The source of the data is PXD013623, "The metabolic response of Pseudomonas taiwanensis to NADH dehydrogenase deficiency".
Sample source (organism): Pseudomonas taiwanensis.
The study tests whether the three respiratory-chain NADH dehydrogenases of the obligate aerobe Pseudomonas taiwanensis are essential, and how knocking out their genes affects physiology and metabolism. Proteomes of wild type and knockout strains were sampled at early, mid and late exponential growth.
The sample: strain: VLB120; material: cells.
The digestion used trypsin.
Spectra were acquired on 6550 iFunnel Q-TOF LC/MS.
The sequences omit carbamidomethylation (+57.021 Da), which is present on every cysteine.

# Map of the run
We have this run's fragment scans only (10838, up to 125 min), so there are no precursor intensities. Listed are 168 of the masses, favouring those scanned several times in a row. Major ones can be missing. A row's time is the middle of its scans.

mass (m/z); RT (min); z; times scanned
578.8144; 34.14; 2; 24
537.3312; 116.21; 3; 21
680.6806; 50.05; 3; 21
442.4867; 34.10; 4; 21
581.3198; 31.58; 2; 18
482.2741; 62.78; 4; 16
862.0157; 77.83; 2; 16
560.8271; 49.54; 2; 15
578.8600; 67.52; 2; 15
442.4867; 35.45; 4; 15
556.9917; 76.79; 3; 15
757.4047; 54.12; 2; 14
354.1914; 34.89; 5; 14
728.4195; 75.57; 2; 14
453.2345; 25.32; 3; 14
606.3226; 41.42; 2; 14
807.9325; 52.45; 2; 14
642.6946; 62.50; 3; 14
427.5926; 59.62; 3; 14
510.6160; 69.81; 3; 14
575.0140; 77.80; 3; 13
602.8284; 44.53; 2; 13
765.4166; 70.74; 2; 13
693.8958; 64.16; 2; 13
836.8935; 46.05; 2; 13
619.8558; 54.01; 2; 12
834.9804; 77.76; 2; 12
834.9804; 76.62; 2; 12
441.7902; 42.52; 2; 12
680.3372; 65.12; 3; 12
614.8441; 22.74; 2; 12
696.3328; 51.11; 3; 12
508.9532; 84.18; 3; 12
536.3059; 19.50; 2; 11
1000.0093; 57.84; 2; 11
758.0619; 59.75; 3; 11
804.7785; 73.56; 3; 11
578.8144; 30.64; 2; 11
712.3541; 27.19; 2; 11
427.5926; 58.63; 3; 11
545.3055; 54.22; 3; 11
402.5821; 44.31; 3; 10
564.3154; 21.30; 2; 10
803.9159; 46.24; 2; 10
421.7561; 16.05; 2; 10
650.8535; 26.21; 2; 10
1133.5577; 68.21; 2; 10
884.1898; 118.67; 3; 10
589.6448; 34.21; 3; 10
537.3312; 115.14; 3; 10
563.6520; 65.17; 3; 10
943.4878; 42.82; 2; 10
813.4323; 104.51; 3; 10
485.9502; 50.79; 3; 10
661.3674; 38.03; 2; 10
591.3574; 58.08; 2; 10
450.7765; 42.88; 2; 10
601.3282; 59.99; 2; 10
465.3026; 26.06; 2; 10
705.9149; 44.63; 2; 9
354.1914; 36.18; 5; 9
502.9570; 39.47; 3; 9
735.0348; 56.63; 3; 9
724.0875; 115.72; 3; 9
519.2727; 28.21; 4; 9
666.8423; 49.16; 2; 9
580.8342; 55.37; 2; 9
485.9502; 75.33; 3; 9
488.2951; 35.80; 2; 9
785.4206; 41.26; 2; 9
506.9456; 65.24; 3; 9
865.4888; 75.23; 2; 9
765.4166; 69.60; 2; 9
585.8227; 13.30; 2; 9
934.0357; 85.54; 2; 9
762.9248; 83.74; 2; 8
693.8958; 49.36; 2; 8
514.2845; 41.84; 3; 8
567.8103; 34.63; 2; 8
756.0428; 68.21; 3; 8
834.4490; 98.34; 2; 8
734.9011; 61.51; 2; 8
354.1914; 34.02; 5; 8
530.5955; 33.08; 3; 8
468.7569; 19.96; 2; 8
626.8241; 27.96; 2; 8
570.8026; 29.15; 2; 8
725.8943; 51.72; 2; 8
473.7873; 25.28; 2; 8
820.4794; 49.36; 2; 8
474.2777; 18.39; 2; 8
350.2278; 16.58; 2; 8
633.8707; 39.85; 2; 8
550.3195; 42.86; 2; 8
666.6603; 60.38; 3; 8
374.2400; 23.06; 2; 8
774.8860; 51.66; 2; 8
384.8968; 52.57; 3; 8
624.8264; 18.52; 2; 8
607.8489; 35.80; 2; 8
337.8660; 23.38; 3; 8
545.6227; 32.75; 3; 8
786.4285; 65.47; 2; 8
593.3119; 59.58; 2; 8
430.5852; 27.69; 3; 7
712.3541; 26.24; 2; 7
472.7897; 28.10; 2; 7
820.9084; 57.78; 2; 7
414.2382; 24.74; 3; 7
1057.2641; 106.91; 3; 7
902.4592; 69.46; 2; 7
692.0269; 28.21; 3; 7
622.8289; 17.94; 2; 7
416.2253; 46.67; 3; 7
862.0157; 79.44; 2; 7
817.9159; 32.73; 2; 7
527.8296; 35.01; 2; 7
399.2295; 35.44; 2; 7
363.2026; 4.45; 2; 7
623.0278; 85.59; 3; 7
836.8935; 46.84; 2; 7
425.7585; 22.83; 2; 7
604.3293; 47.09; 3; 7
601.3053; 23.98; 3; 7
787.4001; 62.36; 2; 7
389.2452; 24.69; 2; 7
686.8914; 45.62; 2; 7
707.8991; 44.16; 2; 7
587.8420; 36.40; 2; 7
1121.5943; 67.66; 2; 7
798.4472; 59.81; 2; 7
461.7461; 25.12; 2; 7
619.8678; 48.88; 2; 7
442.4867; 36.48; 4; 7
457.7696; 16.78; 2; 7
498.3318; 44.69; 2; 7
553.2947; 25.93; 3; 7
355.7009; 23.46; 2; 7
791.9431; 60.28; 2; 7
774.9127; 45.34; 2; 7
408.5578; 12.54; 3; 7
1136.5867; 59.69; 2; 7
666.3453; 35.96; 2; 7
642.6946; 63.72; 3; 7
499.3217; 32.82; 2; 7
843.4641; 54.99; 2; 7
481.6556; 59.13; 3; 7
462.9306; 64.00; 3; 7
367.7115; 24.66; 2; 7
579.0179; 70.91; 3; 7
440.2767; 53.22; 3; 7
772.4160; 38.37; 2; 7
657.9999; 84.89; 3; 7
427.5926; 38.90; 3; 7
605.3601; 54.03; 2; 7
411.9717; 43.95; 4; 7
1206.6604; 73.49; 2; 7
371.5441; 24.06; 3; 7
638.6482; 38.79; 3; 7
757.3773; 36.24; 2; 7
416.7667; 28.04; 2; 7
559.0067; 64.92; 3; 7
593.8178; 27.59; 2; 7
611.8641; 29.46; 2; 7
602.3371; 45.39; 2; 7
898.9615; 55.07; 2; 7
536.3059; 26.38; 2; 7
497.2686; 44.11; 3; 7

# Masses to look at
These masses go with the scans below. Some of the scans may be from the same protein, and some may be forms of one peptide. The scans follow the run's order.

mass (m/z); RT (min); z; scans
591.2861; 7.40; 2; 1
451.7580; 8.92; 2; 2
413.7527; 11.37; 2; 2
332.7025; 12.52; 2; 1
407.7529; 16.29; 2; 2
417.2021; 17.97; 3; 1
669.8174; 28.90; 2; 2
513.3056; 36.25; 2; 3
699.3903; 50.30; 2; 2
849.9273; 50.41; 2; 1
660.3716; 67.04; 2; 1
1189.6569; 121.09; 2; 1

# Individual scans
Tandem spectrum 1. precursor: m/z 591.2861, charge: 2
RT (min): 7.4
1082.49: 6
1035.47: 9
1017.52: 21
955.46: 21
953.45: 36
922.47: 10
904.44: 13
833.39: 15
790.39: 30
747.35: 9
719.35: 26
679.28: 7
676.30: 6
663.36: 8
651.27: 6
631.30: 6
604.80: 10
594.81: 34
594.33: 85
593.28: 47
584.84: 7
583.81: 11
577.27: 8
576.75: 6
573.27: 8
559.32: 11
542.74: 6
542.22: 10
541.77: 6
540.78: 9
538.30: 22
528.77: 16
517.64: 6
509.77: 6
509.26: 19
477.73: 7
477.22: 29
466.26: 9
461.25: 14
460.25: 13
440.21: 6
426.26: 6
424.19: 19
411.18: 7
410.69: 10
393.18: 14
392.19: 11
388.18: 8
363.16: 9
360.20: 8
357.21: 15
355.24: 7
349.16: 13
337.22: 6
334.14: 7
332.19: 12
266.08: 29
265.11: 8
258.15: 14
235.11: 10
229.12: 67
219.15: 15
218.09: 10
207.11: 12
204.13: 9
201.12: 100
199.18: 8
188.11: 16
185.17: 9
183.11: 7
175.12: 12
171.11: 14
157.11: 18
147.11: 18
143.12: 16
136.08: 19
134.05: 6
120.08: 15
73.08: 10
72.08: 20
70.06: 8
Peak annotations:
147.11 → y1
332.19 → y3
460.25 → y4
559.32 → y5
719.35 → y6
790.39 → y7
953.45 → y8
477.22 → y8^2
1082.49 → y9
229.12 → b2
392.19 → b3
1035.47 → b9
201.12 → a2
72.08 → immonium V
136.08 → immonium Y
Possible peptides:
1. VEYACVQGQK (confidence 90%)

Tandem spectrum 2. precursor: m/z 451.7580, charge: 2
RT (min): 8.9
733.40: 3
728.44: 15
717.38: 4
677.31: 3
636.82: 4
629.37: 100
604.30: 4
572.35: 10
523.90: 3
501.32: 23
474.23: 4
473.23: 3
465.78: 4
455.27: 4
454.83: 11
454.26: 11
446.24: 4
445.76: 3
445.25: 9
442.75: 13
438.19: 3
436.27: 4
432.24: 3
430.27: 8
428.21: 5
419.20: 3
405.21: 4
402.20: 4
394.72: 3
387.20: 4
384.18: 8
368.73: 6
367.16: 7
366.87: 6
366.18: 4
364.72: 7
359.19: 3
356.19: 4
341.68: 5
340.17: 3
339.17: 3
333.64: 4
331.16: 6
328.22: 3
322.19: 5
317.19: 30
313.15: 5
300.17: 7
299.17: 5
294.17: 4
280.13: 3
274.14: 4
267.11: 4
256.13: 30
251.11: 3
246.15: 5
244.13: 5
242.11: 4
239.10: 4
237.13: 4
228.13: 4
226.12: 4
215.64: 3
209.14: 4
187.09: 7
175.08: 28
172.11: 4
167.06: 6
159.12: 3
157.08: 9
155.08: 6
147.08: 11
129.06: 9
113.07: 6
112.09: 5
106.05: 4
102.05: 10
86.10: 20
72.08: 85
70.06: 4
Peak annotations:
317.19 → y3
430.27 → y4
501.32 → y5
572.35 → y6
629.37 → y7
728.44 → y8
364.72 → y8^2
274.14 → b3
331.16 → b4
402.20 → b5
473.23 → b6
300.17 → y3-NH3
256.13 → b3-H2O
313.15 → b4-H2O
384.18 → b5-H2O
147.08 → a2
246.15 → a3
442.75 → precursor-H2O^2
129.06 → GA internal
226.12 → SVG-H2O internal
228.13 → VGA internal
244.13 → SVG internal
299.17 → VGAA internal
72.08 → immonium V
86.10 → immonium L/I
112.09 → immonium R-NH3
Possible peptides:
1. SSVGAAIAAR (confidence 90%)

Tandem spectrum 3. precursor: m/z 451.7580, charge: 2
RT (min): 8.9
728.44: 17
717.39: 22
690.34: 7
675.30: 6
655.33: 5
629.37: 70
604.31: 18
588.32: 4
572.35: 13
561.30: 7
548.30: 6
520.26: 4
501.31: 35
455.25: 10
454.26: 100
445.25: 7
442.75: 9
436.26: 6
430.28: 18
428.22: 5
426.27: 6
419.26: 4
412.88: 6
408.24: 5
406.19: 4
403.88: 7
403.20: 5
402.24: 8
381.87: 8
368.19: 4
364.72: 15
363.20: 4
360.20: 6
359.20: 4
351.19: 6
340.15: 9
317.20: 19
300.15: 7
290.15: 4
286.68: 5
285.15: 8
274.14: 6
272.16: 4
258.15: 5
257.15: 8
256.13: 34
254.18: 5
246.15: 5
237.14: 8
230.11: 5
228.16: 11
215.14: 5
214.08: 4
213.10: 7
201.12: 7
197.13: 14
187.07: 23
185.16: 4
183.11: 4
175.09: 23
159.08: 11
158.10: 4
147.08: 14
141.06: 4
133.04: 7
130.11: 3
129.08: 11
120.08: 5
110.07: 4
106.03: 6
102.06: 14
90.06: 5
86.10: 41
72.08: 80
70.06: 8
Same precursor as scan 2 and at about the same time. The peaks in common include that scan's b3, y3, y4, y5, y6, y7, y8 and y8^2.
Peak annotations:
246.15 → y2
317.20 → y3
430.28 → y4
501.31 → y5
572.35 → y6
286.68 → y6^2
629.37 → y7
728.44 → y8
364.72 → y8^2
408.24 → y9^2
274.14 → b3
256.13 → b3-H2O
147.08 → a2
442.75 → precursor-H2O^2
72.08 → immonium V
86.10 → immonium L/I
Possible peptides:
1. SSVGAAIAAR (confidence 90%)

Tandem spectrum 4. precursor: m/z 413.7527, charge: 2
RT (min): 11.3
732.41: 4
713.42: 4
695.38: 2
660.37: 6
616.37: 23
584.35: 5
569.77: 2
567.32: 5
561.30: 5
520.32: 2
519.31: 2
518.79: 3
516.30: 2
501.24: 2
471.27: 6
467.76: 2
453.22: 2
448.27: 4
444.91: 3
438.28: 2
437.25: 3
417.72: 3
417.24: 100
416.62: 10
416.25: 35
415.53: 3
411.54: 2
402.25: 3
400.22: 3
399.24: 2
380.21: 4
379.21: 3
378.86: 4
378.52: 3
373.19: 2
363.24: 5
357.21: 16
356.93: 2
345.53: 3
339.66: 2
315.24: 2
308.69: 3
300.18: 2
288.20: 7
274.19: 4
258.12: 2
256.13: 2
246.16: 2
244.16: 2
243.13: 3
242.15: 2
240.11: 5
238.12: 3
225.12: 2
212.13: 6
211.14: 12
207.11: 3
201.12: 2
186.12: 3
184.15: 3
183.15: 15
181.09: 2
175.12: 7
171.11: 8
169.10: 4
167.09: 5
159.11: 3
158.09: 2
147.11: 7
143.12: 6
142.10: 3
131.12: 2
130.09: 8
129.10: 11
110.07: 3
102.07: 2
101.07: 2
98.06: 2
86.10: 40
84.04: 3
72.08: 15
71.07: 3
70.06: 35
Peak annotations:
147.11 → y1
448.27 → y4
519.31 → y5
616.37 → y6
308.69 → y6^2
713.42 → y7
357.21 → y7^2
211.14 → b2
129.10 → y1-H2O
183.15 → a2
238.12 → PAS-H2O internal
256.13 → PAS internal
86.10 → immonium L/I
Possible peptides:
1. LPPASLTK (confidence 70%)
2. something unlisted (confidence 30%)

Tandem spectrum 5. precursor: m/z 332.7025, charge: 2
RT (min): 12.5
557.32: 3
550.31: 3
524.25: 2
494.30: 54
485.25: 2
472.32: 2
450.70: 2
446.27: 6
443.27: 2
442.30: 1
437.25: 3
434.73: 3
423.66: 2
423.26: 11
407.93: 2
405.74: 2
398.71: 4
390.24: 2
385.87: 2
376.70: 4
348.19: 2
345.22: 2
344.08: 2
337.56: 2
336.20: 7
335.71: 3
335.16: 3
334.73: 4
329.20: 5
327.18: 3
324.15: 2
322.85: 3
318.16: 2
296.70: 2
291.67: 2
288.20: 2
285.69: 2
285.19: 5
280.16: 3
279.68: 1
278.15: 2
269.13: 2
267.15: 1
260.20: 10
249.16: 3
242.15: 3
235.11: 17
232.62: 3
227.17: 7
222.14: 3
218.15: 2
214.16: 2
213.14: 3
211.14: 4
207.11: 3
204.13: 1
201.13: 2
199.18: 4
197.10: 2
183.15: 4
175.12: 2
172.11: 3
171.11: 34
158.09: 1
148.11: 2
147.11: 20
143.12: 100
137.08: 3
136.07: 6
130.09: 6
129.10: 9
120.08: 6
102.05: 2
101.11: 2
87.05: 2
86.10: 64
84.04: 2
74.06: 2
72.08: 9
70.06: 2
Peak annotations: no assignments
Possible peptides: unidentified

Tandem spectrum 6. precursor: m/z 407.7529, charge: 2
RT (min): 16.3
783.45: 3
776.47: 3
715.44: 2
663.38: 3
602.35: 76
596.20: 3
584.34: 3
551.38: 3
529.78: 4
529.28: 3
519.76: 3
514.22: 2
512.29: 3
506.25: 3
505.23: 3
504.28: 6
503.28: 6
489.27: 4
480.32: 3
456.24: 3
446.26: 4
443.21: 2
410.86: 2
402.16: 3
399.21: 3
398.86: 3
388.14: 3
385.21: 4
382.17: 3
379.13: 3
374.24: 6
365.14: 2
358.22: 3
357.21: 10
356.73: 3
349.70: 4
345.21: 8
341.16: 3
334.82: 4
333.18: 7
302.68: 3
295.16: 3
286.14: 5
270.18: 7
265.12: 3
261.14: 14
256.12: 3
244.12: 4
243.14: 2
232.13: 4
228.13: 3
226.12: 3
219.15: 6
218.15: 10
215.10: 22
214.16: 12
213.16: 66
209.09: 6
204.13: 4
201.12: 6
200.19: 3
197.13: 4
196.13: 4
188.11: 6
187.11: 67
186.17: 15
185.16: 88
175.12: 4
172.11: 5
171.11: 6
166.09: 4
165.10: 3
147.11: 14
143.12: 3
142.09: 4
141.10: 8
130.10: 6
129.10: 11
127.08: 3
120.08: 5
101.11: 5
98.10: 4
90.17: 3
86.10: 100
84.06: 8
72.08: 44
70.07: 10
Peak annotations:
147.11 → y1
218.15 → y2
333.18 → y3
446.26 → y4
503.28 → y5
602.35 → y6
715.44 → y7
358.22 → y7^2
213.16 → b2
129.10 → y1-H2O
201.12 → y2-NH3
243.14 → y5-H2O^2
584.34 → y6-H2O
349.70 → y7-NH3^2
185.16 → a2
143.12 → GL-CO internal
171.11 → GL internal
270.18 → IVG internal
286.14 → GLD internal
385.21 → VGLD internal
72.08 → immonium V
86.10 → immonium L/I
101.11 → immonium K
186.17 → a2 iso1
Possible peptides:
1. VIVGLDAK (confidence 99%)

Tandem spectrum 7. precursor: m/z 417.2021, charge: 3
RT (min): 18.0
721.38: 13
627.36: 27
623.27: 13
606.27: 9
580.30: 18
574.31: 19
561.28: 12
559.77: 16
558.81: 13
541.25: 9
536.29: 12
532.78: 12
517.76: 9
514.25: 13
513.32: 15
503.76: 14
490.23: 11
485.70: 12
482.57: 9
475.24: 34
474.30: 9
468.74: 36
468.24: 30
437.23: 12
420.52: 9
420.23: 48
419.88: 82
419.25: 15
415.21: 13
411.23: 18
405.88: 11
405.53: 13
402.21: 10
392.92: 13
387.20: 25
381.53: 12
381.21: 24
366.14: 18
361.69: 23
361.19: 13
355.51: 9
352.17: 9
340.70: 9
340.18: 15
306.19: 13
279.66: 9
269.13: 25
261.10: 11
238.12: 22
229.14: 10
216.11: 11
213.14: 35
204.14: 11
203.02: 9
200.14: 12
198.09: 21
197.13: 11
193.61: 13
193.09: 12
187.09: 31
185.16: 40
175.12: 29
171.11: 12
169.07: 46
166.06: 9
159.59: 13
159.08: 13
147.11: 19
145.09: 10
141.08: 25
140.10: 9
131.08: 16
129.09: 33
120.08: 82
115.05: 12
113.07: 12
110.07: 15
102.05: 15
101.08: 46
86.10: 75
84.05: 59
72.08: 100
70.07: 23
Peak annotations:
175.12 → y1
475.24 → y3
238.12 → y3^2
574.31 → y4
721.38 → y5
361.19 → y5^2
468.24 → y7^2
503.76 → y8^2
402.21 → y6-NH3^2
102.05 → a1
159.08 → a2
72.08 → immonium V
110.07 → immonium H
120.08 → immonium F
Possible peptides:
1. EGGADVFVHYR (confidence 98%)

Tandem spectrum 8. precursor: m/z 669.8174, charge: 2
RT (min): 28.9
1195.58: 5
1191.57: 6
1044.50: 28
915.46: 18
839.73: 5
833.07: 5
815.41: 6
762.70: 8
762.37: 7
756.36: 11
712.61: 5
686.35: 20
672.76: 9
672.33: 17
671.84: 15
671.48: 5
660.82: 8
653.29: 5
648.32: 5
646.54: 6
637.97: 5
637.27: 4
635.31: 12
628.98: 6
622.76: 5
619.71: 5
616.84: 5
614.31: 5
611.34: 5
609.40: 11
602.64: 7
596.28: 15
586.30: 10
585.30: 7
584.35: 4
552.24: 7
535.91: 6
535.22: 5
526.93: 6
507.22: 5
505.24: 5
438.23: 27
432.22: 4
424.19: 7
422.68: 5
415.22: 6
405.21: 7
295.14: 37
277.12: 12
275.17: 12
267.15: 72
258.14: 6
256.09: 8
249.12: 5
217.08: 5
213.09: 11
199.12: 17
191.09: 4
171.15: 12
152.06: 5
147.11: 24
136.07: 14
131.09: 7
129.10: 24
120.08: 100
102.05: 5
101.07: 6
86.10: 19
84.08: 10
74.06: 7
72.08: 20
Peak annotations:
147.11 → y1
275.17 → y2
438.23 → y3
585.30 → y4
686.35 → y5
915.46 → y7
1044.50 → y8
1191.57 → y9
596.28 → y9^2
295.14 → b2
424.19 → b3
653.29 → b5
129.10 → y1-H2O
258.14 → y2-NH3
507.22 → b4-H2O
267.15 → a2
660.82 → precursor-H2O^2
249.12 → TF internal
277.12 → FE internal
74.06 → immonium T
84.08 → immonium K-NH3
101.07 → immonium Q
102.05 → immonium E
120.08 → immonium F
136.07 → immonium Y
Possible peptides:
1. FFETQTFYQK (confidence 99%)

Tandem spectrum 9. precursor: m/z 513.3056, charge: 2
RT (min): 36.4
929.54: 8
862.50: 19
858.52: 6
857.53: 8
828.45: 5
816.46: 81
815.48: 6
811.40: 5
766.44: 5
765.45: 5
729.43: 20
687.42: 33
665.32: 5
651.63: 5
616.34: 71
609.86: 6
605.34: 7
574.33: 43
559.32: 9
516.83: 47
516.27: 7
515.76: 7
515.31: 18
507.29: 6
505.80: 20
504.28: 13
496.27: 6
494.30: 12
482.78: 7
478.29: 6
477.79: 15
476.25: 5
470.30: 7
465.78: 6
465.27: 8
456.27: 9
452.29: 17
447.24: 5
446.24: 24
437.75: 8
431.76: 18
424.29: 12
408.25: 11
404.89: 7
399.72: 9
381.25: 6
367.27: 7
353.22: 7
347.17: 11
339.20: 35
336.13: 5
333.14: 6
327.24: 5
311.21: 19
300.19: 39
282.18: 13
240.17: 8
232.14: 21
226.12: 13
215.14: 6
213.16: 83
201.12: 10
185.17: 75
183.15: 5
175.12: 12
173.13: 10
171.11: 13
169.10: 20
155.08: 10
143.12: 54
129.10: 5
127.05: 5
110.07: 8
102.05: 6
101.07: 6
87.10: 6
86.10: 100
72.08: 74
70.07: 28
Peak annotations:
175.12 → y1
232.14 → y2
574.33 → y6
687.42 → y7
857.53 → y9
477.79 → y10^2
169.10 → b2
226.12 → b3
339.20 → b4
452.29 → b5
311.21 → a4
381.25 → PGII internal
70.07 → immonium P
86.10 → immonium L/I
Possible peptides:
1. APGIIGAITGR (confidence 99%)

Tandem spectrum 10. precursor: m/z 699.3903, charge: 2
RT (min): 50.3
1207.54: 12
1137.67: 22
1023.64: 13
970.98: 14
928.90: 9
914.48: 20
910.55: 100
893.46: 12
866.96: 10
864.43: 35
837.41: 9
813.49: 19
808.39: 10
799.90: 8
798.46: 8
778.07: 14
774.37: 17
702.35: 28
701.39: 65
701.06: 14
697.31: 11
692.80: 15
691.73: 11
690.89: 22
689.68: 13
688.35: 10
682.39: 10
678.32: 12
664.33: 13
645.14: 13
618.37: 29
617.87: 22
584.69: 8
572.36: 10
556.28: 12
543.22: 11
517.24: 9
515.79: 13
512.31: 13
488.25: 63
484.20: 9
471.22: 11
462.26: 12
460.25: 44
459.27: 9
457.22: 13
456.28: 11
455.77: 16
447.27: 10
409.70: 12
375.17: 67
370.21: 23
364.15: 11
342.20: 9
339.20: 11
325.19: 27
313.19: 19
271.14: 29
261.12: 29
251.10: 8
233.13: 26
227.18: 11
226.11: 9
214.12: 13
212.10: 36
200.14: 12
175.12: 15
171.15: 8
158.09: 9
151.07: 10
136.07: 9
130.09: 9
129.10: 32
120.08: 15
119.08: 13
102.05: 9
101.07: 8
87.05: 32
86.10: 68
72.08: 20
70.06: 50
Peak annotations:
175.12 → y1
459.27 → y5
572.36 → y6
813.49 → y8
910.55 → y9
455.77 → y9^2
1023.64 → y10
1137.67 → y11
617.87 → y12^2
261.12 → b2
375.17 → b3
488.25 → b4
158.09 → y1-NH3
447.27 → y9-NH3^2
471.22 → b4-NH3
233.13 → a2
460.25 → a4
690.89 → precursor-NH3^2
325.19 → PNL internal
339.20 → PIQ internal
70.06 → immonium P
86.10 → immonium L/I
87.05 → immonium N
101.07 → immonium Q
136.07 → immonium Y
618.37 → y12^2 iso1
Possible peptides:
1. YPNLPIQIGGGIR (confidence 99%)

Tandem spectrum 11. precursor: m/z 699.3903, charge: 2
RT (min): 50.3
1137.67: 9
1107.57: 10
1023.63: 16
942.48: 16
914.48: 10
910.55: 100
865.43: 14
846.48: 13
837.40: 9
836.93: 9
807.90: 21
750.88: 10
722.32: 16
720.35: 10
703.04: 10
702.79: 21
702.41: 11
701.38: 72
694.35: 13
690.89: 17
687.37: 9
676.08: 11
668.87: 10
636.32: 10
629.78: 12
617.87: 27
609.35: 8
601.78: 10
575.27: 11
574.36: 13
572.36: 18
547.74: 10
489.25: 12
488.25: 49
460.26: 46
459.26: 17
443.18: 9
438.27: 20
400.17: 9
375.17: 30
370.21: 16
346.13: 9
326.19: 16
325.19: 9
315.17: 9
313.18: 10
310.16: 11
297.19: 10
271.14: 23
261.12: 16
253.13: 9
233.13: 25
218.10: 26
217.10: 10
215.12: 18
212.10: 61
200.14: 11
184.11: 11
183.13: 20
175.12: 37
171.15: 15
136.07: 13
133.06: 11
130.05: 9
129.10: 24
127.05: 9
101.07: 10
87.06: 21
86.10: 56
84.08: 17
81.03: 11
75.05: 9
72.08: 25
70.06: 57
Same precursor as scan 10 and at about the same time. The peaks in common include scan 10's b4, y1, y5, y6, y9, y10, y11 and y12^2.
Peak annotations:
175.12 → y1
459.26 → y5
572.36 → y6
910.55 → y9
1023.63 → y10
1137.67 → y11
617.87 → y12^2
261.12 → b2
375.17 → b3
488.25 → b4
609.35 → y12-NH3^2
233.13 → a2
460.26 → a4
690.89 → precursor-NH3^2
325.19 → PNL internal
438.27 → NLPI internal
70.06 → immonium P
86.10 → immonium L/I
87.06 → immonium N
101.07 → immonium Q
136.07 → immonium Y
Possible peptides:
1. YPNLPIQIGGGIR (confidence 99%)

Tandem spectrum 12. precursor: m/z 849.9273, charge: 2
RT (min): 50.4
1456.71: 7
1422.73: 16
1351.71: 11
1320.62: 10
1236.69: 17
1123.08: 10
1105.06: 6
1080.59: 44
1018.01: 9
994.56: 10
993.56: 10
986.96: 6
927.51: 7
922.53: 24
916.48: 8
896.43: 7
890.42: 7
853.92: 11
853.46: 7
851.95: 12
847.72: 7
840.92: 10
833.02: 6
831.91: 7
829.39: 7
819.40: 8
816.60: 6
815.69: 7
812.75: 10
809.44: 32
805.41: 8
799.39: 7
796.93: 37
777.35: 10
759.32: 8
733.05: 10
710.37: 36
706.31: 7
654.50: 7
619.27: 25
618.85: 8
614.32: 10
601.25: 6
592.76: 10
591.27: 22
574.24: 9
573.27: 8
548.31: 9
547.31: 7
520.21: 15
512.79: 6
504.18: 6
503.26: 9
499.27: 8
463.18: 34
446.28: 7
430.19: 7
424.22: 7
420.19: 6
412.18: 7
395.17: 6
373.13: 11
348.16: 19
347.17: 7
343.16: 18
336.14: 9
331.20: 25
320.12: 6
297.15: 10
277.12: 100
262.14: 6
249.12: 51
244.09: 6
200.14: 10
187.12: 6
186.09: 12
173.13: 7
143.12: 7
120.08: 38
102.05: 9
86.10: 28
Peak annotations:
547.31 → y5
710.37 → y6
809.44 → y7
922.53 → y8
993.56 → y9
1080.59 → y10
1236.69 → y12
618.85 → y12^2
1351.71 → y13
1422.73 → y14
277.12 → b2
348.16 → b3
463.18 → b4
520.21 → b5
619.27 → b6
706.31 → b7
777.35 → b8
890.42 → b9
200.14 → y2-H2O
601.25 → b6-H2O
759.32 → b8-H2O
249.12 → a2
591.27 → a6
840.92 → precursor-H2O^2
244.09 → ADG internal
343.16 → ADGV internal
86.10 → immonium L/I
102.05 → immonium E
120.08 → immonium F
994.56 → y9 iso1
Possible peptides:
1. FEADGVSAIVYTDIAK (confidence 99%)

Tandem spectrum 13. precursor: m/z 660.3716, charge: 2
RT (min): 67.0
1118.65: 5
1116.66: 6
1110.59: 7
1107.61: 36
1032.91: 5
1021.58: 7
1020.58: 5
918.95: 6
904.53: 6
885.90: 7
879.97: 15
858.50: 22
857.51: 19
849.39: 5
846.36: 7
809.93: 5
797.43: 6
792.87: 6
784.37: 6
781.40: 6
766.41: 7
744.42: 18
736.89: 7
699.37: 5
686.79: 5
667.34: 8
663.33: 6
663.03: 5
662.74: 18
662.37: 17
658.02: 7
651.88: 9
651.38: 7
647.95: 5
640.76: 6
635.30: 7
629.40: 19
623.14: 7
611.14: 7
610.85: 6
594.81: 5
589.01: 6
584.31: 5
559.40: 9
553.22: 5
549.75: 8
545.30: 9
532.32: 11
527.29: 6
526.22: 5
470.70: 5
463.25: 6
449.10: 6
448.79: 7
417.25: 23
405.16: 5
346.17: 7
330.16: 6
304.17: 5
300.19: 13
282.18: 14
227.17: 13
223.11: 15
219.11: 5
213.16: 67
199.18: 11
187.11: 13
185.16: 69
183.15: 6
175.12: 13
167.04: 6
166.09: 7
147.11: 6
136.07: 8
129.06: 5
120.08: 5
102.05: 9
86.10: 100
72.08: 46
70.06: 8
Peak annotations:
175.12 → y1
304.17 → y2
417.25 → y3
629.40 → y5
744.42 → y6
857.51 → y7
1020.58 → y8
1107.61 → y9
610.85 → y10^2
213.16 → b2
300.19 → b3
545.30 → y9-H2O^2
282.18 → b3-H2O
185.16 → a2
651.38 → precursor-H2O^2
651.88 → precursor-NH3^2
199.18 → LL-CO internal
227.17 → LL internal
72.08 → immonium V
86.10 → immonium L/I
102.05 → immonium E
136.07 → immonium Y
Possible peptides:
1. VLSYLDVLLER (confidence 90%)

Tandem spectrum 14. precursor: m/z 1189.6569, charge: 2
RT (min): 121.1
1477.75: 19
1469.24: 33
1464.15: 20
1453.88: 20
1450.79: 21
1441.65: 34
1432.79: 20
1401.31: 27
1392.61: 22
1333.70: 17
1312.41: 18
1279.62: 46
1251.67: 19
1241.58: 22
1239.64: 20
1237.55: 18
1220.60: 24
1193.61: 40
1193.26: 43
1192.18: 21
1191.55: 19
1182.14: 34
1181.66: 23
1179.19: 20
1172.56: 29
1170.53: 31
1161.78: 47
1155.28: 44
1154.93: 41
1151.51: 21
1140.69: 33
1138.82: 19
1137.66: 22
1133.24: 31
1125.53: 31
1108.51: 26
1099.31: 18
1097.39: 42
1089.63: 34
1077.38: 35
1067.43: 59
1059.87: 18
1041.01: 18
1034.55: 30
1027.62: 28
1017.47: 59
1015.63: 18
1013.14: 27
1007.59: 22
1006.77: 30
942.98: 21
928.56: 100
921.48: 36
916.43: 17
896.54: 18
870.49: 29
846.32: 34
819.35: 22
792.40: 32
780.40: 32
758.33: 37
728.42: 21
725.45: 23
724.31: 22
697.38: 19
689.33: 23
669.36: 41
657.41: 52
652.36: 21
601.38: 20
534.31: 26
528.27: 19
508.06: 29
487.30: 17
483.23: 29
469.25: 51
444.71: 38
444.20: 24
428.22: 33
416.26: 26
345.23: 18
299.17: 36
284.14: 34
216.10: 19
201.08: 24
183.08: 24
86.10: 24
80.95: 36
Peak annotations:
345.23 → y3
416.26 → y4
487.30 → y5
657.41 → y7
928.56 → y10
1027.62 → y11
1140.69 → y12
896.54 → y18^2
1089.63 → y22^2
1125.53 → b11
1450.79 → b14
183.08 → b2-H2O
1108.51 → b11-NH3
1220.60 → b12-H2O
1333.70 → b13-H2O
1432.79 → b14-H2O
86.10 → immonium L/I
Possible peptides:
1. EAALDSPLEQALLVTVAGIAAGLR (confidence 90%)

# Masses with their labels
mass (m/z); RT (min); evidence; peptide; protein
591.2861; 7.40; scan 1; VEYACVQGQK; Cold-shock protein (A0A7L9GMB4)
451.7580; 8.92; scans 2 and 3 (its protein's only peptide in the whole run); SSVGAAIAAR; Gluconokinase (A0ABR6V2U1) (rests on one peptide)
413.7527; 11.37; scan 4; LPPASLTK (uncertain); serine-type D-Ala-D-Ala carboxypeptidase (A0ABR6VCK2), if the peptide is right
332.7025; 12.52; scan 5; not assigned; -
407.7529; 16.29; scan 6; VIVGLDAK; hisA
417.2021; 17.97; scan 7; EGGADVFVHYR; Cold-shock protein (A0A7L9GMB4)
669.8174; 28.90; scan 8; FFETQTFYQK; serine-type D-Ala-D-Ala carboxypeptidase (A0ABR6VCK2)
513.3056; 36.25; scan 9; APGIIGAITGR; hisA
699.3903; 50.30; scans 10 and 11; YPNLPIQIGGGIR; hisA
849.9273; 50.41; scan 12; FEADGVSAIVYTDIAK; hisA
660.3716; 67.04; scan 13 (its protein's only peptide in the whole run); VLSYLDVLLER; NADPH-dependent 2,4-dienoyl-CoA reductase (A0A7L9G9F3) (rests on one peptide)
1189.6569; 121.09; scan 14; EAALDSPLEQALLVTVAGIAAGLR; ppc

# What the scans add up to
- Scans 1 and 7: 2 peptides of Cold-shock protein (ICN73_12115, A0A7L9GMB4). These scans cover residues 24-34 and 50-59 of its 69 residues.
- Scans 6, 9, 10, 11 and 12: 4 peptides of 1-(5-phosphoribosyl)-5-[(5-phosphoribosylamino)methylideneamino] imidazole-4-carboxamide isomerase (hisA, A0ABR6V9Y5). These scans cover residues 73-85, 125-132, 156-171 and 214-224 of its 245 residues.